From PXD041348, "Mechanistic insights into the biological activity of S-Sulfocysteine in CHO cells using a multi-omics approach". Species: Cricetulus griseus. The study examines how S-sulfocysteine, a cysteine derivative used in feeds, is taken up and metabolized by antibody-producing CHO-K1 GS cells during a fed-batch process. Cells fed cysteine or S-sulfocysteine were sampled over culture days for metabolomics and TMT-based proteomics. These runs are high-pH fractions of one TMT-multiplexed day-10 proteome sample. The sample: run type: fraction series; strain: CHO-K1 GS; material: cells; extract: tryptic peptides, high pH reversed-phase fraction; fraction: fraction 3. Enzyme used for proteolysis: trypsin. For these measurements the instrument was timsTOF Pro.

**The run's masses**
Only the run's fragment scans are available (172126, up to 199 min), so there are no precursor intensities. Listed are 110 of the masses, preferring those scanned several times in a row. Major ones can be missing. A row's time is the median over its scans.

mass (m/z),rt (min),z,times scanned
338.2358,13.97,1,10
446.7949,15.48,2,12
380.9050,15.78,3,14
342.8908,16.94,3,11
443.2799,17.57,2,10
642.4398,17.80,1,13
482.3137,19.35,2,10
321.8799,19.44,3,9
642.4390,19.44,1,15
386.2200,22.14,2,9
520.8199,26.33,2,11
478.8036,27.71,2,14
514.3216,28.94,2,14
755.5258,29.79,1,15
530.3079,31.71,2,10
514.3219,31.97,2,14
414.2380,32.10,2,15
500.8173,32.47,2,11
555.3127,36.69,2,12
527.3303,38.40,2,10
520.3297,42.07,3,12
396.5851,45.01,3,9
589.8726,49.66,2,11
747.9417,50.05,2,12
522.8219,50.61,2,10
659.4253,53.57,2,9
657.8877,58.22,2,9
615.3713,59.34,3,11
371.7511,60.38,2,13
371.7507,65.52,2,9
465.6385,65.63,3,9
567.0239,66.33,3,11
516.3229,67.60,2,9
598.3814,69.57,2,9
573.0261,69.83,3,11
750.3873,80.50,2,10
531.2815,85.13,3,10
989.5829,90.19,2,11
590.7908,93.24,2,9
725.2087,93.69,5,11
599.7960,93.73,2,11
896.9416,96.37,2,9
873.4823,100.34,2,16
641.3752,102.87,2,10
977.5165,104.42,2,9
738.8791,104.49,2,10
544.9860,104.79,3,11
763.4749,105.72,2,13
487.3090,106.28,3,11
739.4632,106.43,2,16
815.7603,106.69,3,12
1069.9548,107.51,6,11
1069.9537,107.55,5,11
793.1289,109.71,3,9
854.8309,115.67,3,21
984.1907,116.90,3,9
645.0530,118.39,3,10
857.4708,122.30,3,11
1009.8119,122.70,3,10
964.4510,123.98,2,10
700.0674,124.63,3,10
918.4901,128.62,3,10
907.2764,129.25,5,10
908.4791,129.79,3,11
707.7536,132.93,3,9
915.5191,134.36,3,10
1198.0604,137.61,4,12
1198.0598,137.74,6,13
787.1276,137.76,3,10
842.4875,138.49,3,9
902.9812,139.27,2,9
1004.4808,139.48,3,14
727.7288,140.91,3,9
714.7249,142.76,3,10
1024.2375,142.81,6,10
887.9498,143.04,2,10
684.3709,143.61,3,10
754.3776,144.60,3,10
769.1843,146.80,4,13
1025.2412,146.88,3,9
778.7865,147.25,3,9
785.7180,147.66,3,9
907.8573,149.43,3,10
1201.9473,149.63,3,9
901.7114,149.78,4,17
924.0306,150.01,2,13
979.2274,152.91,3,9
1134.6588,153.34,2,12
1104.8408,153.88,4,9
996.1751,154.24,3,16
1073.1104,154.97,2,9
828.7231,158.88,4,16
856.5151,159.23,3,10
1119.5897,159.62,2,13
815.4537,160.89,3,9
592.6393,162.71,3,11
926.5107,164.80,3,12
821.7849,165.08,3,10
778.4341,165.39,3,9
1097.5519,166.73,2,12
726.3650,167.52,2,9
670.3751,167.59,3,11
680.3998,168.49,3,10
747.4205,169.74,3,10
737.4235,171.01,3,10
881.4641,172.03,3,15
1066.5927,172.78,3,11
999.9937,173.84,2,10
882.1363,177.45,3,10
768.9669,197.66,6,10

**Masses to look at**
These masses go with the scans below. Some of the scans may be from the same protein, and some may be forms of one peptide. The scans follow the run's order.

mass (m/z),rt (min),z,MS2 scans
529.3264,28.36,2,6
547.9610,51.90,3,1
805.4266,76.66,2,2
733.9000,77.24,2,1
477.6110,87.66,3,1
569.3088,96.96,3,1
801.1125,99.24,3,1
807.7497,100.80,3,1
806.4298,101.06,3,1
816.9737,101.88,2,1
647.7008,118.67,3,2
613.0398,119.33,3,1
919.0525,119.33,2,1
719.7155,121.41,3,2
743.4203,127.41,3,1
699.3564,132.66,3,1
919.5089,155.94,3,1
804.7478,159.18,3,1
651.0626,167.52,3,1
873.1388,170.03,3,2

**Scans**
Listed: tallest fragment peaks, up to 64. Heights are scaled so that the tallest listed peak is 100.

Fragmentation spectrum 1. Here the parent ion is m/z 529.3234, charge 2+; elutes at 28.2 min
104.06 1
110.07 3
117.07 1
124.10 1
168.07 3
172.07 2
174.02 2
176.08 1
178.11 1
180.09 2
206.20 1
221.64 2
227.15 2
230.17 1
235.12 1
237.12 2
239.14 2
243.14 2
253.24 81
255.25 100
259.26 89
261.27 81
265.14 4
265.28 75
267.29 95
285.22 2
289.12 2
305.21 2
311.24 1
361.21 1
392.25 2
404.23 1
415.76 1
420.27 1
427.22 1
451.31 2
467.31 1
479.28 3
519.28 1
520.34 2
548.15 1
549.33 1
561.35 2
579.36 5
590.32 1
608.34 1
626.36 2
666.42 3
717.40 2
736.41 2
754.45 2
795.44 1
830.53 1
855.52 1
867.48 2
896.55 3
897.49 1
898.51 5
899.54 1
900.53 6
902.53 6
Top candidate: unknown

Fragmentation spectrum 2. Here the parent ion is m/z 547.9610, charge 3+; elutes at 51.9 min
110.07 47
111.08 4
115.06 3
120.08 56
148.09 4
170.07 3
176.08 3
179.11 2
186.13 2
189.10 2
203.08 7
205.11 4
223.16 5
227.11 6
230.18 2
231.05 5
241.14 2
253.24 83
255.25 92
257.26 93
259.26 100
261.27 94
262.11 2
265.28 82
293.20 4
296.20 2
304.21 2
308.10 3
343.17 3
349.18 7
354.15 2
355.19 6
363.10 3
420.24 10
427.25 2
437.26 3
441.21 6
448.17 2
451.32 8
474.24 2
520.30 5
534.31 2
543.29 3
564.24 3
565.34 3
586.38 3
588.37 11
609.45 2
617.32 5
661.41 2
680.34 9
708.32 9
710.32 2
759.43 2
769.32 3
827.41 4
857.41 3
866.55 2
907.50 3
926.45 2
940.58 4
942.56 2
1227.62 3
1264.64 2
Top candidate: [+304.2071]-DQC[+57.0215]FAQHK[+304.2071] [95%]
Peak labels: immonium H (110.07); immonium H iso1 (111.08); immonium F (120.08); b1+ (420.24); y1+ (451.32); a2+ (520.30); y2+ (588.37); a3+ (680.34); b3+ (708.32)

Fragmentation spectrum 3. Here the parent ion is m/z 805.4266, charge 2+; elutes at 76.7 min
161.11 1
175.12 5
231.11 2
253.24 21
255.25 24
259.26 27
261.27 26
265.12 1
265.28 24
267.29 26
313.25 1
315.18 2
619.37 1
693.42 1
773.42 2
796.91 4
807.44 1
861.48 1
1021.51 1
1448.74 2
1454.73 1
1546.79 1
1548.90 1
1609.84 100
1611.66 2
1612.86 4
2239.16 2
Top candidate: [+304.2071]-QVSNQC[+57.0215]MALVR [80%]
Peak labels: b3+ (619.37); precursor-NH3++ (796.91); b5+ (861.48); b6+ (1021.51); precursor+ (1609.84)

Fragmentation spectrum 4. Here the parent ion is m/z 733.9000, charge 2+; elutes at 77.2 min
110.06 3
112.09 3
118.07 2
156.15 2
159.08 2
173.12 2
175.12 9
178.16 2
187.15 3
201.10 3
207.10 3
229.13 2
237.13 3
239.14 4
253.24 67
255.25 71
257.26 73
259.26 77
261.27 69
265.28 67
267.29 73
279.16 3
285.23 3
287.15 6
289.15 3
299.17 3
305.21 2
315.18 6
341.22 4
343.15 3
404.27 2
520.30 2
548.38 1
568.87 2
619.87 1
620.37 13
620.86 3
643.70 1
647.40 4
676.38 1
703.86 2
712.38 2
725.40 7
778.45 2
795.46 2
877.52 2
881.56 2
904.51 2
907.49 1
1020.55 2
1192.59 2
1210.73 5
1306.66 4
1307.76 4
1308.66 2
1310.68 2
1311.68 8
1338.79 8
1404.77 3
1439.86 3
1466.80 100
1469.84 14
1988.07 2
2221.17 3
Top candidate: [+304.2071]-QTLMENGITR [40%]
Peak labels: y1+ (175.12); whole tag (305.21); b3+ (647.40); b4+ (778.45); b5+ (907.49); precursor+ (1466.80)

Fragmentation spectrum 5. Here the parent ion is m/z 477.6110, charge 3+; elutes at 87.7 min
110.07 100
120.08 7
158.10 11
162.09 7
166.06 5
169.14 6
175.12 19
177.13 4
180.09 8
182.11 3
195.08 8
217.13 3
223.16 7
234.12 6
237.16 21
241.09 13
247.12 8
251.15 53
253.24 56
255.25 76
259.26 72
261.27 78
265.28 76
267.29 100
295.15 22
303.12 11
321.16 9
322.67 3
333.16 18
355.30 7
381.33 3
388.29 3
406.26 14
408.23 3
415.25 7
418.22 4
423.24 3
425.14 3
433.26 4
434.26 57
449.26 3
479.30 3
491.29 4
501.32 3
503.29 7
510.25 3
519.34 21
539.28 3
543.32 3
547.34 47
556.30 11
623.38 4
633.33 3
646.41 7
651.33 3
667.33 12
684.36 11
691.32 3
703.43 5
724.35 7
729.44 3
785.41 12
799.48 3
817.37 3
Top candidate: [+304.2071]-ELVTQMIHR [99%]
Peak labels: immonium H (110.07); y1+ (175.12); y2-NH3+ (295.15); a1+ (406.26); y3-NH3+ (408.23); b1+ (434.26); internal QMIH (510.25); a2+ (519.34); y4-NH3+ (539.28); b2+ (547.34); y4+ (556.30); b3+ (646.41); y5-NH3+ (667.33); y5+ (684.36); b4-H2O+ (729.44); y6+ (785.41)

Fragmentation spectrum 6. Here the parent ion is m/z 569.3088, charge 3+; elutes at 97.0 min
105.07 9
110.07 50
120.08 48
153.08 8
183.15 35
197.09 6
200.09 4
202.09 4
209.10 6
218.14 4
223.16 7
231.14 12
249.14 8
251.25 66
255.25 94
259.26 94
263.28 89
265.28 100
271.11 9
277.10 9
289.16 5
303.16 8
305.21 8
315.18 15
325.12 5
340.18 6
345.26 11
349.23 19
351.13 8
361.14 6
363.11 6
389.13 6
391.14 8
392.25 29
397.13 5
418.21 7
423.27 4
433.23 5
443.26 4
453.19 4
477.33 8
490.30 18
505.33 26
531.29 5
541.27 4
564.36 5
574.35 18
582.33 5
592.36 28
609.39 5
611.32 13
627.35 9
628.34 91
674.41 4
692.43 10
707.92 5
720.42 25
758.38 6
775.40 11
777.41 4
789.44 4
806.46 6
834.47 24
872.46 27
Top candidate: [+304.2071]-SISQNPFPIENR [99%]
Peak labels: immonium F (120.08); y2+ (289.16); whole tag (305.21); b1+ (392.25); y3+ (418.21); a2+ (477.33); b2+ (505.33); y4+ (531.29); a3+ (564.36); b3-H2O+ (574.35); b3+ (592.36); y5-NH3+ (611.32); y5+ (628.34); a4+ (692.43); b4+ (720.42); y6-NH3+ (758.38); y6+ (775.40); b5+ (834.47); y7+ (872.46)

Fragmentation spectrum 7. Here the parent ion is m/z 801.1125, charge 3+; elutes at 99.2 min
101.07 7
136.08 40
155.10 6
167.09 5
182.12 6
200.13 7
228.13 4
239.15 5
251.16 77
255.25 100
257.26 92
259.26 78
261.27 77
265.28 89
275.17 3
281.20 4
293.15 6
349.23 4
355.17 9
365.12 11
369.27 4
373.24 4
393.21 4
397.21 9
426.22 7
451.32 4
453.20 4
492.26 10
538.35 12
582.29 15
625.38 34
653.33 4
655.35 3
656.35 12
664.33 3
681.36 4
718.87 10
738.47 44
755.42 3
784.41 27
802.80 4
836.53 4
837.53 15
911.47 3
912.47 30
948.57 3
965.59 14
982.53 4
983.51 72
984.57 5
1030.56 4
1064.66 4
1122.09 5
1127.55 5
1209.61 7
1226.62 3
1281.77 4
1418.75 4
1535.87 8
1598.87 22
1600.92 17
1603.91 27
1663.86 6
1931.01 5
Top candidate: [+304.2071]-TSYQQAPEQVQVLSSK[+304.2071] [99%]
Peak labels: immonium Q (101.07); immonium Y (136.08); y1+ (451.32); y2+ (538.35); internal PEQVQ (582.29); y3+ (625.38); b3+ (656.35); internal PEQVQV (681.36); y4+ (738.47); b4+ (784.41); y5+ (837.53); b5+ (912.47); y6-NH3+ (948.57); y6+ (965.59); b6+ (983.51); y7+ (1064.66); b8+ (1209.61); b12+ (1663.86)

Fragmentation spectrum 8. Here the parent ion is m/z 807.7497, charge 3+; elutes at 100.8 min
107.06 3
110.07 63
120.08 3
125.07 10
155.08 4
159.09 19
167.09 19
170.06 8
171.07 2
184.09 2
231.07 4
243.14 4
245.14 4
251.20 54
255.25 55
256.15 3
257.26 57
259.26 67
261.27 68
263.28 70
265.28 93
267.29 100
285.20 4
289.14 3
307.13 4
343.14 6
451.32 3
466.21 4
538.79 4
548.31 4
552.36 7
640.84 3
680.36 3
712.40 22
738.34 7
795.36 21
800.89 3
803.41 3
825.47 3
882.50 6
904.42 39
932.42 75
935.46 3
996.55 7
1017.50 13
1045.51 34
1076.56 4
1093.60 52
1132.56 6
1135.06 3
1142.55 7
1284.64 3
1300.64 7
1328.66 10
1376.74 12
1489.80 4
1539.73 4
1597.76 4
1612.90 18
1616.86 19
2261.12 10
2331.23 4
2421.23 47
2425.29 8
Top candidate: [+304.2071]-SGC[+57.0215]EGHLPWPNGIC[+57.0215]TK[+304.2071] [99%]
Peak labels: immonium H (110.07); immonium W (159.09); y1+ (451.32); y7-NH3++ (538.79); y2+ (552.36); y9-NH3++ (680.36); y3+ (712.40); b4+ (738.34); b5+ (795.36); y4+ (825.47); y5+ (882.50); a6+ (904.42); b6+ (932.42); b14++ (935.46); y6+ (996.55); b7+ (1045.51); y7-NH3+ (1076.56); y7+ (1093.60); b8+ (1142.55); a9+ (1300.64); b9+ (1328.66); y9+ (1376.74); y10+ (1489.80); b11+ (1539.73); precursor+ (2421.23)

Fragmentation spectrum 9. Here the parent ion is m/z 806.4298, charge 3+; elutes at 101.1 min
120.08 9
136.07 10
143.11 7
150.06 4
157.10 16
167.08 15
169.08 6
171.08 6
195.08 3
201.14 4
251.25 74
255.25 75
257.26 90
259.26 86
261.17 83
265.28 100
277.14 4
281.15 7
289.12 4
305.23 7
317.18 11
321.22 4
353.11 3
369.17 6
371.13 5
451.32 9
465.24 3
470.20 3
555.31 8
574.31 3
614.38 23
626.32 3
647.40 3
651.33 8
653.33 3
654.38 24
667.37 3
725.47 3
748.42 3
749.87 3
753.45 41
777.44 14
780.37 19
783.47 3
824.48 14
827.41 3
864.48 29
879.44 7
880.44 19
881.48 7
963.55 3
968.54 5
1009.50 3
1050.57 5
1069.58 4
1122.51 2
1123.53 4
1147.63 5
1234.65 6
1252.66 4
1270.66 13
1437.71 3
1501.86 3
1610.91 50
Top candidate: [+304.2071]-SYVVAGSTNSPSVSYYK[+304.2071] [99%]
Peak labels: immonium Y (136.07); y1+ (451.32); b2+ (555.31); y2+ (614.38); b3+ (654.38); b4+ (753.45); y3+ (777.44); b5+ (824.48); y4+ (864.48); y5+ (963.55); b7+ (968.54); y6+ (1050.57); b8+ (1069.58); y7+ (1147.63); y8+ (1234.65); b10-H2O+ (1252.66); b10+ (1270.66); b12-NH3+ (1437.71)

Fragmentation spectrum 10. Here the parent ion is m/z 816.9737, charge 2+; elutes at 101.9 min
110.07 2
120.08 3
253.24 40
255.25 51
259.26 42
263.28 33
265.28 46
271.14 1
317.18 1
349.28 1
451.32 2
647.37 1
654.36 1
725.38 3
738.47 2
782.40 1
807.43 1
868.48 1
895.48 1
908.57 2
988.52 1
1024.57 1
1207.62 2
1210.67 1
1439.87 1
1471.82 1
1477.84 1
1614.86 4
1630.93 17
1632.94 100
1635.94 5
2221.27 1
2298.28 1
Top candidate: [+304.2071]-IFNESTSVK[+304.2071] [90%]
Peak labels: immonium F (120.08); y1+ (451.32); y4+ (738.47); b5+ (895.48); precursor+ (1632.94)

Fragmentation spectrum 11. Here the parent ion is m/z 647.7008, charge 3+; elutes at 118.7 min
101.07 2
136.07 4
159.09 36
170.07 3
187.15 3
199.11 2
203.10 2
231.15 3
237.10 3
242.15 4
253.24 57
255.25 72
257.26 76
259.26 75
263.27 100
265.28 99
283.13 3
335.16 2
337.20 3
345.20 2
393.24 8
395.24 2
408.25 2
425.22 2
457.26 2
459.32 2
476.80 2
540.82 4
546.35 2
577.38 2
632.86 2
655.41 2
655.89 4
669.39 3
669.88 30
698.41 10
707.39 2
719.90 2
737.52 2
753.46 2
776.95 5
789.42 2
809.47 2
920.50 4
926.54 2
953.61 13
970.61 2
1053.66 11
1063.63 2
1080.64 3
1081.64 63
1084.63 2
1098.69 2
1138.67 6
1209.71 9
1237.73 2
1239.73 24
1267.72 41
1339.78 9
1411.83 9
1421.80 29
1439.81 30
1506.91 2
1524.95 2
Top candidate: [+304.2071]-K[+304.2071]SEQWATIEQL [99%]
Peak labels: immonium W (159.09); y2-H2O+ (242.15); b6++ (669.88); b1+ (737.52); b8++ (776.95); b4-H2O+ (1063.63); b4+ (1081.64); a5+ (1239.73); b5+ (1267.72); b7-H2O+ (1421.80); b7+ (1439.81)

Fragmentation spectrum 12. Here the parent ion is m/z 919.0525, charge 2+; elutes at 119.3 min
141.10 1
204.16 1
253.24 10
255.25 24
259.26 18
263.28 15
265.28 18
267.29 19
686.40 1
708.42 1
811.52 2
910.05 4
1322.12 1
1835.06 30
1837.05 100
Top candidate: [+304.2071]-TELQQLIQQK[+304.2071] [60%]
Peak labels: precursor-H2O++ (910.05)

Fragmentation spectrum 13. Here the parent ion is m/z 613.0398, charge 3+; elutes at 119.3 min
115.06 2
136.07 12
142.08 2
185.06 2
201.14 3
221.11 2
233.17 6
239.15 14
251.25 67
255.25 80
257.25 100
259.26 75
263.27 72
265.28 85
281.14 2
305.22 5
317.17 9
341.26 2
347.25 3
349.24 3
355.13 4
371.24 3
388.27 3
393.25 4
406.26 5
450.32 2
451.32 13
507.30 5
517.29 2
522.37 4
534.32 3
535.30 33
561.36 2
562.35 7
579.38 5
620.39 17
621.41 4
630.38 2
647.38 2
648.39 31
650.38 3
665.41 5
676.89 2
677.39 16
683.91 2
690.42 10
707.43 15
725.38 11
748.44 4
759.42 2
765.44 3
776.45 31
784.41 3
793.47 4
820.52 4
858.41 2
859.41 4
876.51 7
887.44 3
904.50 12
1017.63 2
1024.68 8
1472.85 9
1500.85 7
Top candidate: [+304.2071]-TELQQLIQQK[+304.2071] [99%]
Peak labels: b1+ (406.26); y1+ (451.32); a2+ (507.30); b2-H2O+ (517.29); b2+ (535.30); y2-H2O+ (561.36); y2-NH3+ (562.35); y2+ (579.38); a3+ (620.39); b3-H2O+ (630.38); b3+ (648.39); y3-NH3+ (690.42); y3+ (707.43); a4+ (748.44); b4-NH3+ (759.42); b4+ (776.45); y4+ (820.52); a5+ (876.51); b5+ (904.50)

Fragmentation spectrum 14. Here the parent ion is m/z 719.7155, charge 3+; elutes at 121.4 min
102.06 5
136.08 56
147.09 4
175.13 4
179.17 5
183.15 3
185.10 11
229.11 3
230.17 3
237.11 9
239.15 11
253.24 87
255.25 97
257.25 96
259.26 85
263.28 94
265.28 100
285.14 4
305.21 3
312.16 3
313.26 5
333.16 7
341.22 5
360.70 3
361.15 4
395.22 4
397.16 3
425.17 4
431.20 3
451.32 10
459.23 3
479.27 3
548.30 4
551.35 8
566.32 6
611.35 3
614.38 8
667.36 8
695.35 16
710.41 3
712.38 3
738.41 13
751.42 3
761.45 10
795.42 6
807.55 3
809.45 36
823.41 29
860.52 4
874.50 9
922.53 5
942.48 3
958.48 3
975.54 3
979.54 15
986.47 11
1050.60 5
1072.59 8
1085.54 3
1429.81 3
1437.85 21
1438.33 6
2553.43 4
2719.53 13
Top candidate: [+304.2071]-SSSEQYVPDVFYK[+304.2071] [99%]
Peak labels: immonium E (102.06); immonium Y (136.08); whole tag (305.21); y1+ (451.32); b2+ (479.27); b3-H2O+ (548.30); b3+ (566.32); y2+ (614.38); b4+ (695.35); y3+ (761.45); a5+ (795.42); b5+ (823.41); y4+ (860.52); a6+ (958.48); y5+ (975.54); b6+ (986.47); y6+ (1072.59); b7+ (1085.54)

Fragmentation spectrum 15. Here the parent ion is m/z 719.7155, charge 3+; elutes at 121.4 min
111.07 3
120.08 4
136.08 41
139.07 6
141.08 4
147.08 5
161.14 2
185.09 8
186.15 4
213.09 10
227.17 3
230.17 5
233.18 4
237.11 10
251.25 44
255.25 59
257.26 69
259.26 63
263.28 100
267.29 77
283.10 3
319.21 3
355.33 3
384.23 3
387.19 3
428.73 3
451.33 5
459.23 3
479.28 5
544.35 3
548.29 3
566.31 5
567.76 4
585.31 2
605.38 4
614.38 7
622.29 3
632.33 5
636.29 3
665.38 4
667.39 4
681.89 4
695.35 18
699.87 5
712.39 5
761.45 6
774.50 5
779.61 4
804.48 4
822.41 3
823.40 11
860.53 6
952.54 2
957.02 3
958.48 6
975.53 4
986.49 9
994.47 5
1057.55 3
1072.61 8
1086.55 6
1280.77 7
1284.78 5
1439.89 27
Same precursor as scan 14 and at about the same time. The peaks in common include scan 14's b3+, b4+, b5+, b6+, y2+, y3+, y4+ and y6+.
Top candidate: [+304.2071]-SSSEQYVPDVFYK[+304.2071] [90%]
Peak labels: immonium F (120.08); immonium Y (136.08); b2+ (479.28); b3-H2O+ (548.29); b3+ (566.31); y2+ (614.38); b4+ (695.35); y3+ (761.45); b5+ (823.40); y4+ (860.53); a6+ (958.48); b6+ (986.49); y6+ (1072.61)

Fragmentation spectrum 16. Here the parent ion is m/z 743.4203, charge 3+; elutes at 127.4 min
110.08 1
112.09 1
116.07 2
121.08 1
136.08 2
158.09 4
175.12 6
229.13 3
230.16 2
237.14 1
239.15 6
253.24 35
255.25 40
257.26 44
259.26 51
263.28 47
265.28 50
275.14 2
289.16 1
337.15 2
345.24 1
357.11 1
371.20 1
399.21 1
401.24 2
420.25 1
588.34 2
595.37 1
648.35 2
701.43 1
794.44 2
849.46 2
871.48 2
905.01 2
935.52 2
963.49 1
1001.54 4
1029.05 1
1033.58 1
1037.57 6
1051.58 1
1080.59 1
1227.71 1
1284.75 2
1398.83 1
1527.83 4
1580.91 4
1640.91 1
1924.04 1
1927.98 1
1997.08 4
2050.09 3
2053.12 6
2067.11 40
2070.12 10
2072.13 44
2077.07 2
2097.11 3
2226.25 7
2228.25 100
Top candidate: [+304.2071]-DIDK[+304.2071]FGNEITQLAR [90%]
Peak labels: y1-NH3+ (158.09); y1+ (175.12); y2-NH3+ (229.13); y5+ (588.34); b3+ (648.35); y6+ (701.43); b10++ (871.48); y13++ (905.01); b11++ (935.52); y9+ (1001.54); b5+ (1227.71); b6+ (1284.75); b8+ (1527.83); y11+ (1580.91); b9+ (1640.91); precursor+ (2228.25)

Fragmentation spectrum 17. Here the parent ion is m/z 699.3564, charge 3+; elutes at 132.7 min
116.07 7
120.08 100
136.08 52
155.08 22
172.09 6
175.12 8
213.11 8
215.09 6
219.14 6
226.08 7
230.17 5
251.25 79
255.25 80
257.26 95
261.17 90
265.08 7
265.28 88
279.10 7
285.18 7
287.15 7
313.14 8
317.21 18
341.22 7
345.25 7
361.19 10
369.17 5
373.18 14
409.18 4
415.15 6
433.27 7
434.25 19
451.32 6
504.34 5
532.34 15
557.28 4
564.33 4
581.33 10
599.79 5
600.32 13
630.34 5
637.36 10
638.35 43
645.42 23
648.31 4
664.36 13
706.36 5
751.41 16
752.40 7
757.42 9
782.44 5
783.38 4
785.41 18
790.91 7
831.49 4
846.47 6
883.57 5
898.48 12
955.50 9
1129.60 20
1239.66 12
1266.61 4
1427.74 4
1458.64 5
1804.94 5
Top candidate: [+304.2071]-EFGFQNNGFSVYINR [99%]
Peak labels: immonium F (120.08); immonium Y (136.08); y1+ (175.12); b1+ (434.25); b2+ (581.33); b3+ (638.35); y6+ (751.41); a4+ (757.42); b4+ (785.41); y7+ (898.48); y8+ (955.50)

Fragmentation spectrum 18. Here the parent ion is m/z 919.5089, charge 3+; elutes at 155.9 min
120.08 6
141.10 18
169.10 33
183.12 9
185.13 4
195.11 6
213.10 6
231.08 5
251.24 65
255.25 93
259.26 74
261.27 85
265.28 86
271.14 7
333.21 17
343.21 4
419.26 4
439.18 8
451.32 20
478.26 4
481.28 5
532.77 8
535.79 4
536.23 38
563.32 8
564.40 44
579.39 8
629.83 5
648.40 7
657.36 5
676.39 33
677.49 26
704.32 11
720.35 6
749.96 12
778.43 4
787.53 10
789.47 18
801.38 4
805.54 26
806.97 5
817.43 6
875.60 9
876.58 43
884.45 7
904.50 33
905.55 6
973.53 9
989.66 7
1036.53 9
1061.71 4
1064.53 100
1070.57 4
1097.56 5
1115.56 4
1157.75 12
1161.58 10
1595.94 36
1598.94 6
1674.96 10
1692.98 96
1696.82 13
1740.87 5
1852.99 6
Top candidate: [+304.2071]-NGSLLDC[+57.0215]PPPEDPAIAQLLK[+304.2071] [99%]
Peak labels: internal PA-CO (141.10); internal PA (169.10); internal AI (185.13); internal PP (195.11); b1+ (419.26); y1+ (451.32); internal PPPED (536.23); b3+ (563.32); y2+ (564.40); y8++ (579.39); a4+ (648.40); b4+ (676.39); y3+ (677.49); y4-H2O+ (787.53); b5+ (789.47); y4+ (805.54); y5+ (876.58); b6+ (904.50); y6+ (989.66); a7+ (1036.53); b7+ (1064.53); y8+ (1157.75); b8+ (1161.58); y12+ (1595.94); y13-H2O+ (1674.96); y13+ (1692.98); b13+ (1696.82); y14+ (1852.99)

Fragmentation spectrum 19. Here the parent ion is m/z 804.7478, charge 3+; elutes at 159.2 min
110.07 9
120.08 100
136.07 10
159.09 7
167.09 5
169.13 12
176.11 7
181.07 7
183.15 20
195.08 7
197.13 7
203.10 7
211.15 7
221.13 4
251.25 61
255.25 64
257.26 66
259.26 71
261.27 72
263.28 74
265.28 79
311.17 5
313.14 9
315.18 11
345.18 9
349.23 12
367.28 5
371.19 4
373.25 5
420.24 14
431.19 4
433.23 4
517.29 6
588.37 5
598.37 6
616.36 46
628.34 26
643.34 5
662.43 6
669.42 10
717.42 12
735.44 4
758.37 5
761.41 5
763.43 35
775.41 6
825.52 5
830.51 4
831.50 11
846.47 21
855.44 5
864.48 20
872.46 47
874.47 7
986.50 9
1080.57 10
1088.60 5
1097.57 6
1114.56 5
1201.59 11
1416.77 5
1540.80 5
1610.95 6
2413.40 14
Compared with scan 6, the neutral mass is about 706.32 Da heavier. Shared peaks include that scan's y5+, y6+ and y7+. Moved by the same mass: that scan's b5+ to 1540.80 (b11+ here).
Top candidate: [+304.2071]-DPVFTFSISQNPFPIENR [90%]
Peak labels: immonium F (120.08); b1+ (420.24); b2+ (517.29); a3+ (588.37); b3+ (616.36); y5+ (628.34); a4+ (735.44); b4+ (763.43); y6+ (775.41); b5-H2O+ (846.47); y7-NH3+ (855.44); b5+ (864.48); y7+ (872.46); y8+ (986.50); b7-H2O+ (1080.57); y9+ (1114.56); y10+ (1201.59); b11+ (1540.80)

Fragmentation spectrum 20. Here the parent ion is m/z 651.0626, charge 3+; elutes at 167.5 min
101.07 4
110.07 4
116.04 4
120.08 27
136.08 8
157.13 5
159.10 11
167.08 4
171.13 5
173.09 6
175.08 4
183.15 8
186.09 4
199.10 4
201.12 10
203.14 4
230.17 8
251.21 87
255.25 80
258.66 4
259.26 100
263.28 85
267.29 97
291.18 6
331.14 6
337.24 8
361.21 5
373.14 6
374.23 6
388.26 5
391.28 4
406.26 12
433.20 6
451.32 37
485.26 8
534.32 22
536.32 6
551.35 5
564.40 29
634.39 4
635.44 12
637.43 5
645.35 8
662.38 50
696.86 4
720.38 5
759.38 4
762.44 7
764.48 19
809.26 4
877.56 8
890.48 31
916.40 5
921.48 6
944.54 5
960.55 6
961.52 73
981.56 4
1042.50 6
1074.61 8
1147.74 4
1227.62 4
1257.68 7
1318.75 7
Top candidate: [+304.2071]-TQQLDALLEALK[+304.2071] [99%]
Peak labels: y4-NH3++ (374.23); b1+ (406.26); y1+ (451.32); b2+ (534.32); y2+ (564.40); a3+ (634.39); y3+ (635.44); b3-NH3+ (645.35); b3+ (662.38); y4+ (764.48); y5+ (877.56); b5+ (890.48); b6+ (961.52); b7+ (1074.61)

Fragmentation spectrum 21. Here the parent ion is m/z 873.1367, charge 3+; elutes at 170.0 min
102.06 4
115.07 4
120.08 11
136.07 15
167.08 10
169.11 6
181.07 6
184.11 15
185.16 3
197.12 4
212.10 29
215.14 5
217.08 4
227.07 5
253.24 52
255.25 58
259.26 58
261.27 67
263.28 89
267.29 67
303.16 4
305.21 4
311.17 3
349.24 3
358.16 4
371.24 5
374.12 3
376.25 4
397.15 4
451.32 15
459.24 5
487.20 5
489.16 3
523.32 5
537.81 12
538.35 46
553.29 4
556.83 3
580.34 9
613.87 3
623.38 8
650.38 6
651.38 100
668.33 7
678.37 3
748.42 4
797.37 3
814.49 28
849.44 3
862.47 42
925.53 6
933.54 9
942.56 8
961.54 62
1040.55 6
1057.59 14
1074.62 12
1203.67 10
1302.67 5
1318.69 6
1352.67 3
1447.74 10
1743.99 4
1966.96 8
Top candidate: [+304.2071]-AFGAPNVLEDEIDQYLSK[+304.2071] [99%]
Peak labels: immonium E (102.06); immonium F (120.08); immonium Y (136.07); internal PN-CO (184.11); internal PN (212.10); internal PNV (311.17); internal LED (358.16); internal EDE (374.12); b1+ (376.25); y1+ (451.32); internal LEDE (487.20); b2+ (523.32); y2+ (538.35); internal PNVLE (553.29); b3+ (580.34); a4+ (623.38); b4+ (651.38); internal PNVLED (668.33); b5+ (748.42); y4+ (814.49); b6+ (862.47); y5-NH3+ (925.53); a7+ (933.54); y5+ (942.56); b7+ (961.54); y6-NH3+ (1040.55); y6+ (1057.59); b8+ (1074.62); b9+ (1203.67); b10+ (1318.69); b11+ (1447.74); b15+ (1966.96)

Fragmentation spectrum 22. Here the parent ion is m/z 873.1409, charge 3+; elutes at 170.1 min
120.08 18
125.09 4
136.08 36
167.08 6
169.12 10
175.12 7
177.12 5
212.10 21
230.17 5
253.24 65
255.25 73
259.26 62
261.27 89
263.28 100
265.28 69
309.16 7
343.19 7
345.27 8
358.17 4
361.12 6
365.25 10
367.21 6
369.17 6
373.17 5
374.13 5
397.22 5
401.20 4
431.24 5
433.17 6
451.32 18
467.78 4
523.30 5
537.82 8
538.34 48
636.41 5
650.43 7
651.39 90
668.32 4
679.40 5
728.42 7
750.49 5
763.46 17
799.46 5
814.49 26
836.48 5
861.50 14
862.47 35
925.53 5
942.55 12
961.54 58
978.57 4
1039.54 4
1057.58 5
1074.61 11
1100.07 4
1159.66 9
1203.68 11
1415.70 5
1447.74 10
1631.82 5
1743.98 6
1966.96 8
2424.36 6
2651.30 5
The same precursor as scan 21 and at about the same time. Recurring here: scan 21's b8+, b9+, b11+, b15+, y1+, y4+, y5+ and y6+.
Top candidate: [+304.2071]-AFGAPNVLEDEIDQYLSK[+304.2071] [99%]
Peak labels: immonium F (120.08); immonium Y (136.08); y1+ (451.32); internal PNVLED (668.32); y4+ (814.49); b6+ (862.47); y5-NH3+ (925.53); y5+ (942.55); b7+ (961.54); y16-NH3++ (1039.54); y6+ (1057.58); b8+ (1074.61); b9+ (1203.68); b11+ (1447.74); b15+ (1966.96)

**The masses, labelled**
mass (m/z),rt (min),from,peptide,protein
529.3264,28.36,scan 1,not assigned,-
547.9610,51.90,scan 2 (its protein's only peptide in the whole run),[+304.2071]-DQC[+57.0215]FAQHK[+304.2071],HAUS augmin-like complex subunit 7 (A0A061HU63) (rests on one peptide)
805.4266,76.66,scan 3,[+304.2071]-QVSNQC[+57.0215]MALVR (uncertain),"Nuclear protein localization protein 4 homolog (A0A061I0F3), if the peptide is right"
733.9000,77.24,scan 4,[+304.2071]-QTLMENGITR (only a guess),"Pik3r4, if the peptide is right"
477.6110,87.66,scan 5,[+304.2071]-ELVTQMIHR,Pik3r4
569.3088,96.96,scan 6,[+304.2071]-SISQNPFPIENR,Nuclear protein localization protein 4 homolog (A0A061I0F3)
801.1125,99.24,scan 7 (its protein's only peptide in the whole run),[+304.2071]-TSYQQAPEQVQVLSSK[+304.2071],Chpt1 (rests on one peptide)
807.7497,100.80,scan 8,[+304.2071]-SGC[+57.0215]EGHLPWPNGIC[+57.0215]TK[+304.2071],Nuclear protein localization protein 4 homolog (A0A061I0F3)
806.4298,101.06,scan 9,[+304.2071]-SYVVAGSTNSPSVSYYK[+304.2071],Pik3r4
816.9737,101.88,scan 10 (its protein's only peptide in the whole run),[+304.2071]-IFNESTSVK[+304.2071],Rexo1 (rests on one peptide)
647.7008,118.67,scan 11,[+304.2071]-K[+304.2071]SEQWATIEQL,Nuclear protein localization protein 4 homolog (A0A061I0F3)
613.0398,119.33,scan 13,[+304.2071]-TELQQLIQQK[+304.2071],Pik3r4
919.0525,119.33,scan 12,[+304.2071]-TELQQLIQQK[+304.2071] (uncertain),"Pik3r4, if the peptide is right"
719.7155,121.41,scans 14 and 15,[+304.2071]-SSSEQYVPDVFYK[+304.2071],Nuclear protein localization protein 4 homolog (A0A061I0F3)
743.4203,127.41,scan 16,[+304.2071]-DIDK[+304.2071]FGNEITQLAR,Nuclear protein localization protein 4 homolog (A0A061I0F3)
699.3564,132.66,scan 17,[+304.2071]-EFGFQNNGFSVYINR,Nuclear protein localization protein 4 homolog (A0A061I0F3)
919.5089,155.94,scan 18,[+304.2071]-NGSLLDC[+57.0215]PPPEDPAIAQLLK[+304.2071],Pik3r4
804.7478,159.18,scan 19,[+304.2071]-DPVFTFSISQNPFPIENR,Nuclear protein localization protein 4 homolog (A0A061I0F3)
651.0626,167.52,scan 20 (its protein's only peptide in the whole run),[+304.2071]-TQQLDALLEALK[+304.2071],Lamb2 (rests on one peptide)
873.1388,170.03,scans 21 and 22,[+304.2071]-AFGAPNVLEDEIDQYLSK[+304.2071],Nuclear protein localization protein 4 homolog (A0A061I0F3)

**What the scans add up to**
- Scans 5, 9, 13 and 18: 4 peptides of Phosphoinositide 3-kinase regulatory subunit 4 (Pik3r4, A0A9J7FYY3). These scans cover residues 288-296, 753-772, 942-951 and 1276-1292 of its 1358 residues. Scans 4 and 12 may belong here too.
- Scans 6, 8, 11, 14, 15, 16, 17, 19, 21 and 22: 8 peptides of Nuclear protein localization protein 4 homolog (H671_7g18341, A0A061I0F3). These scans cover residues 43-57, 106-123, 199-214, 422-448, 466-483 and 552-562 of its 615 residues. Scan 3 may belong here too.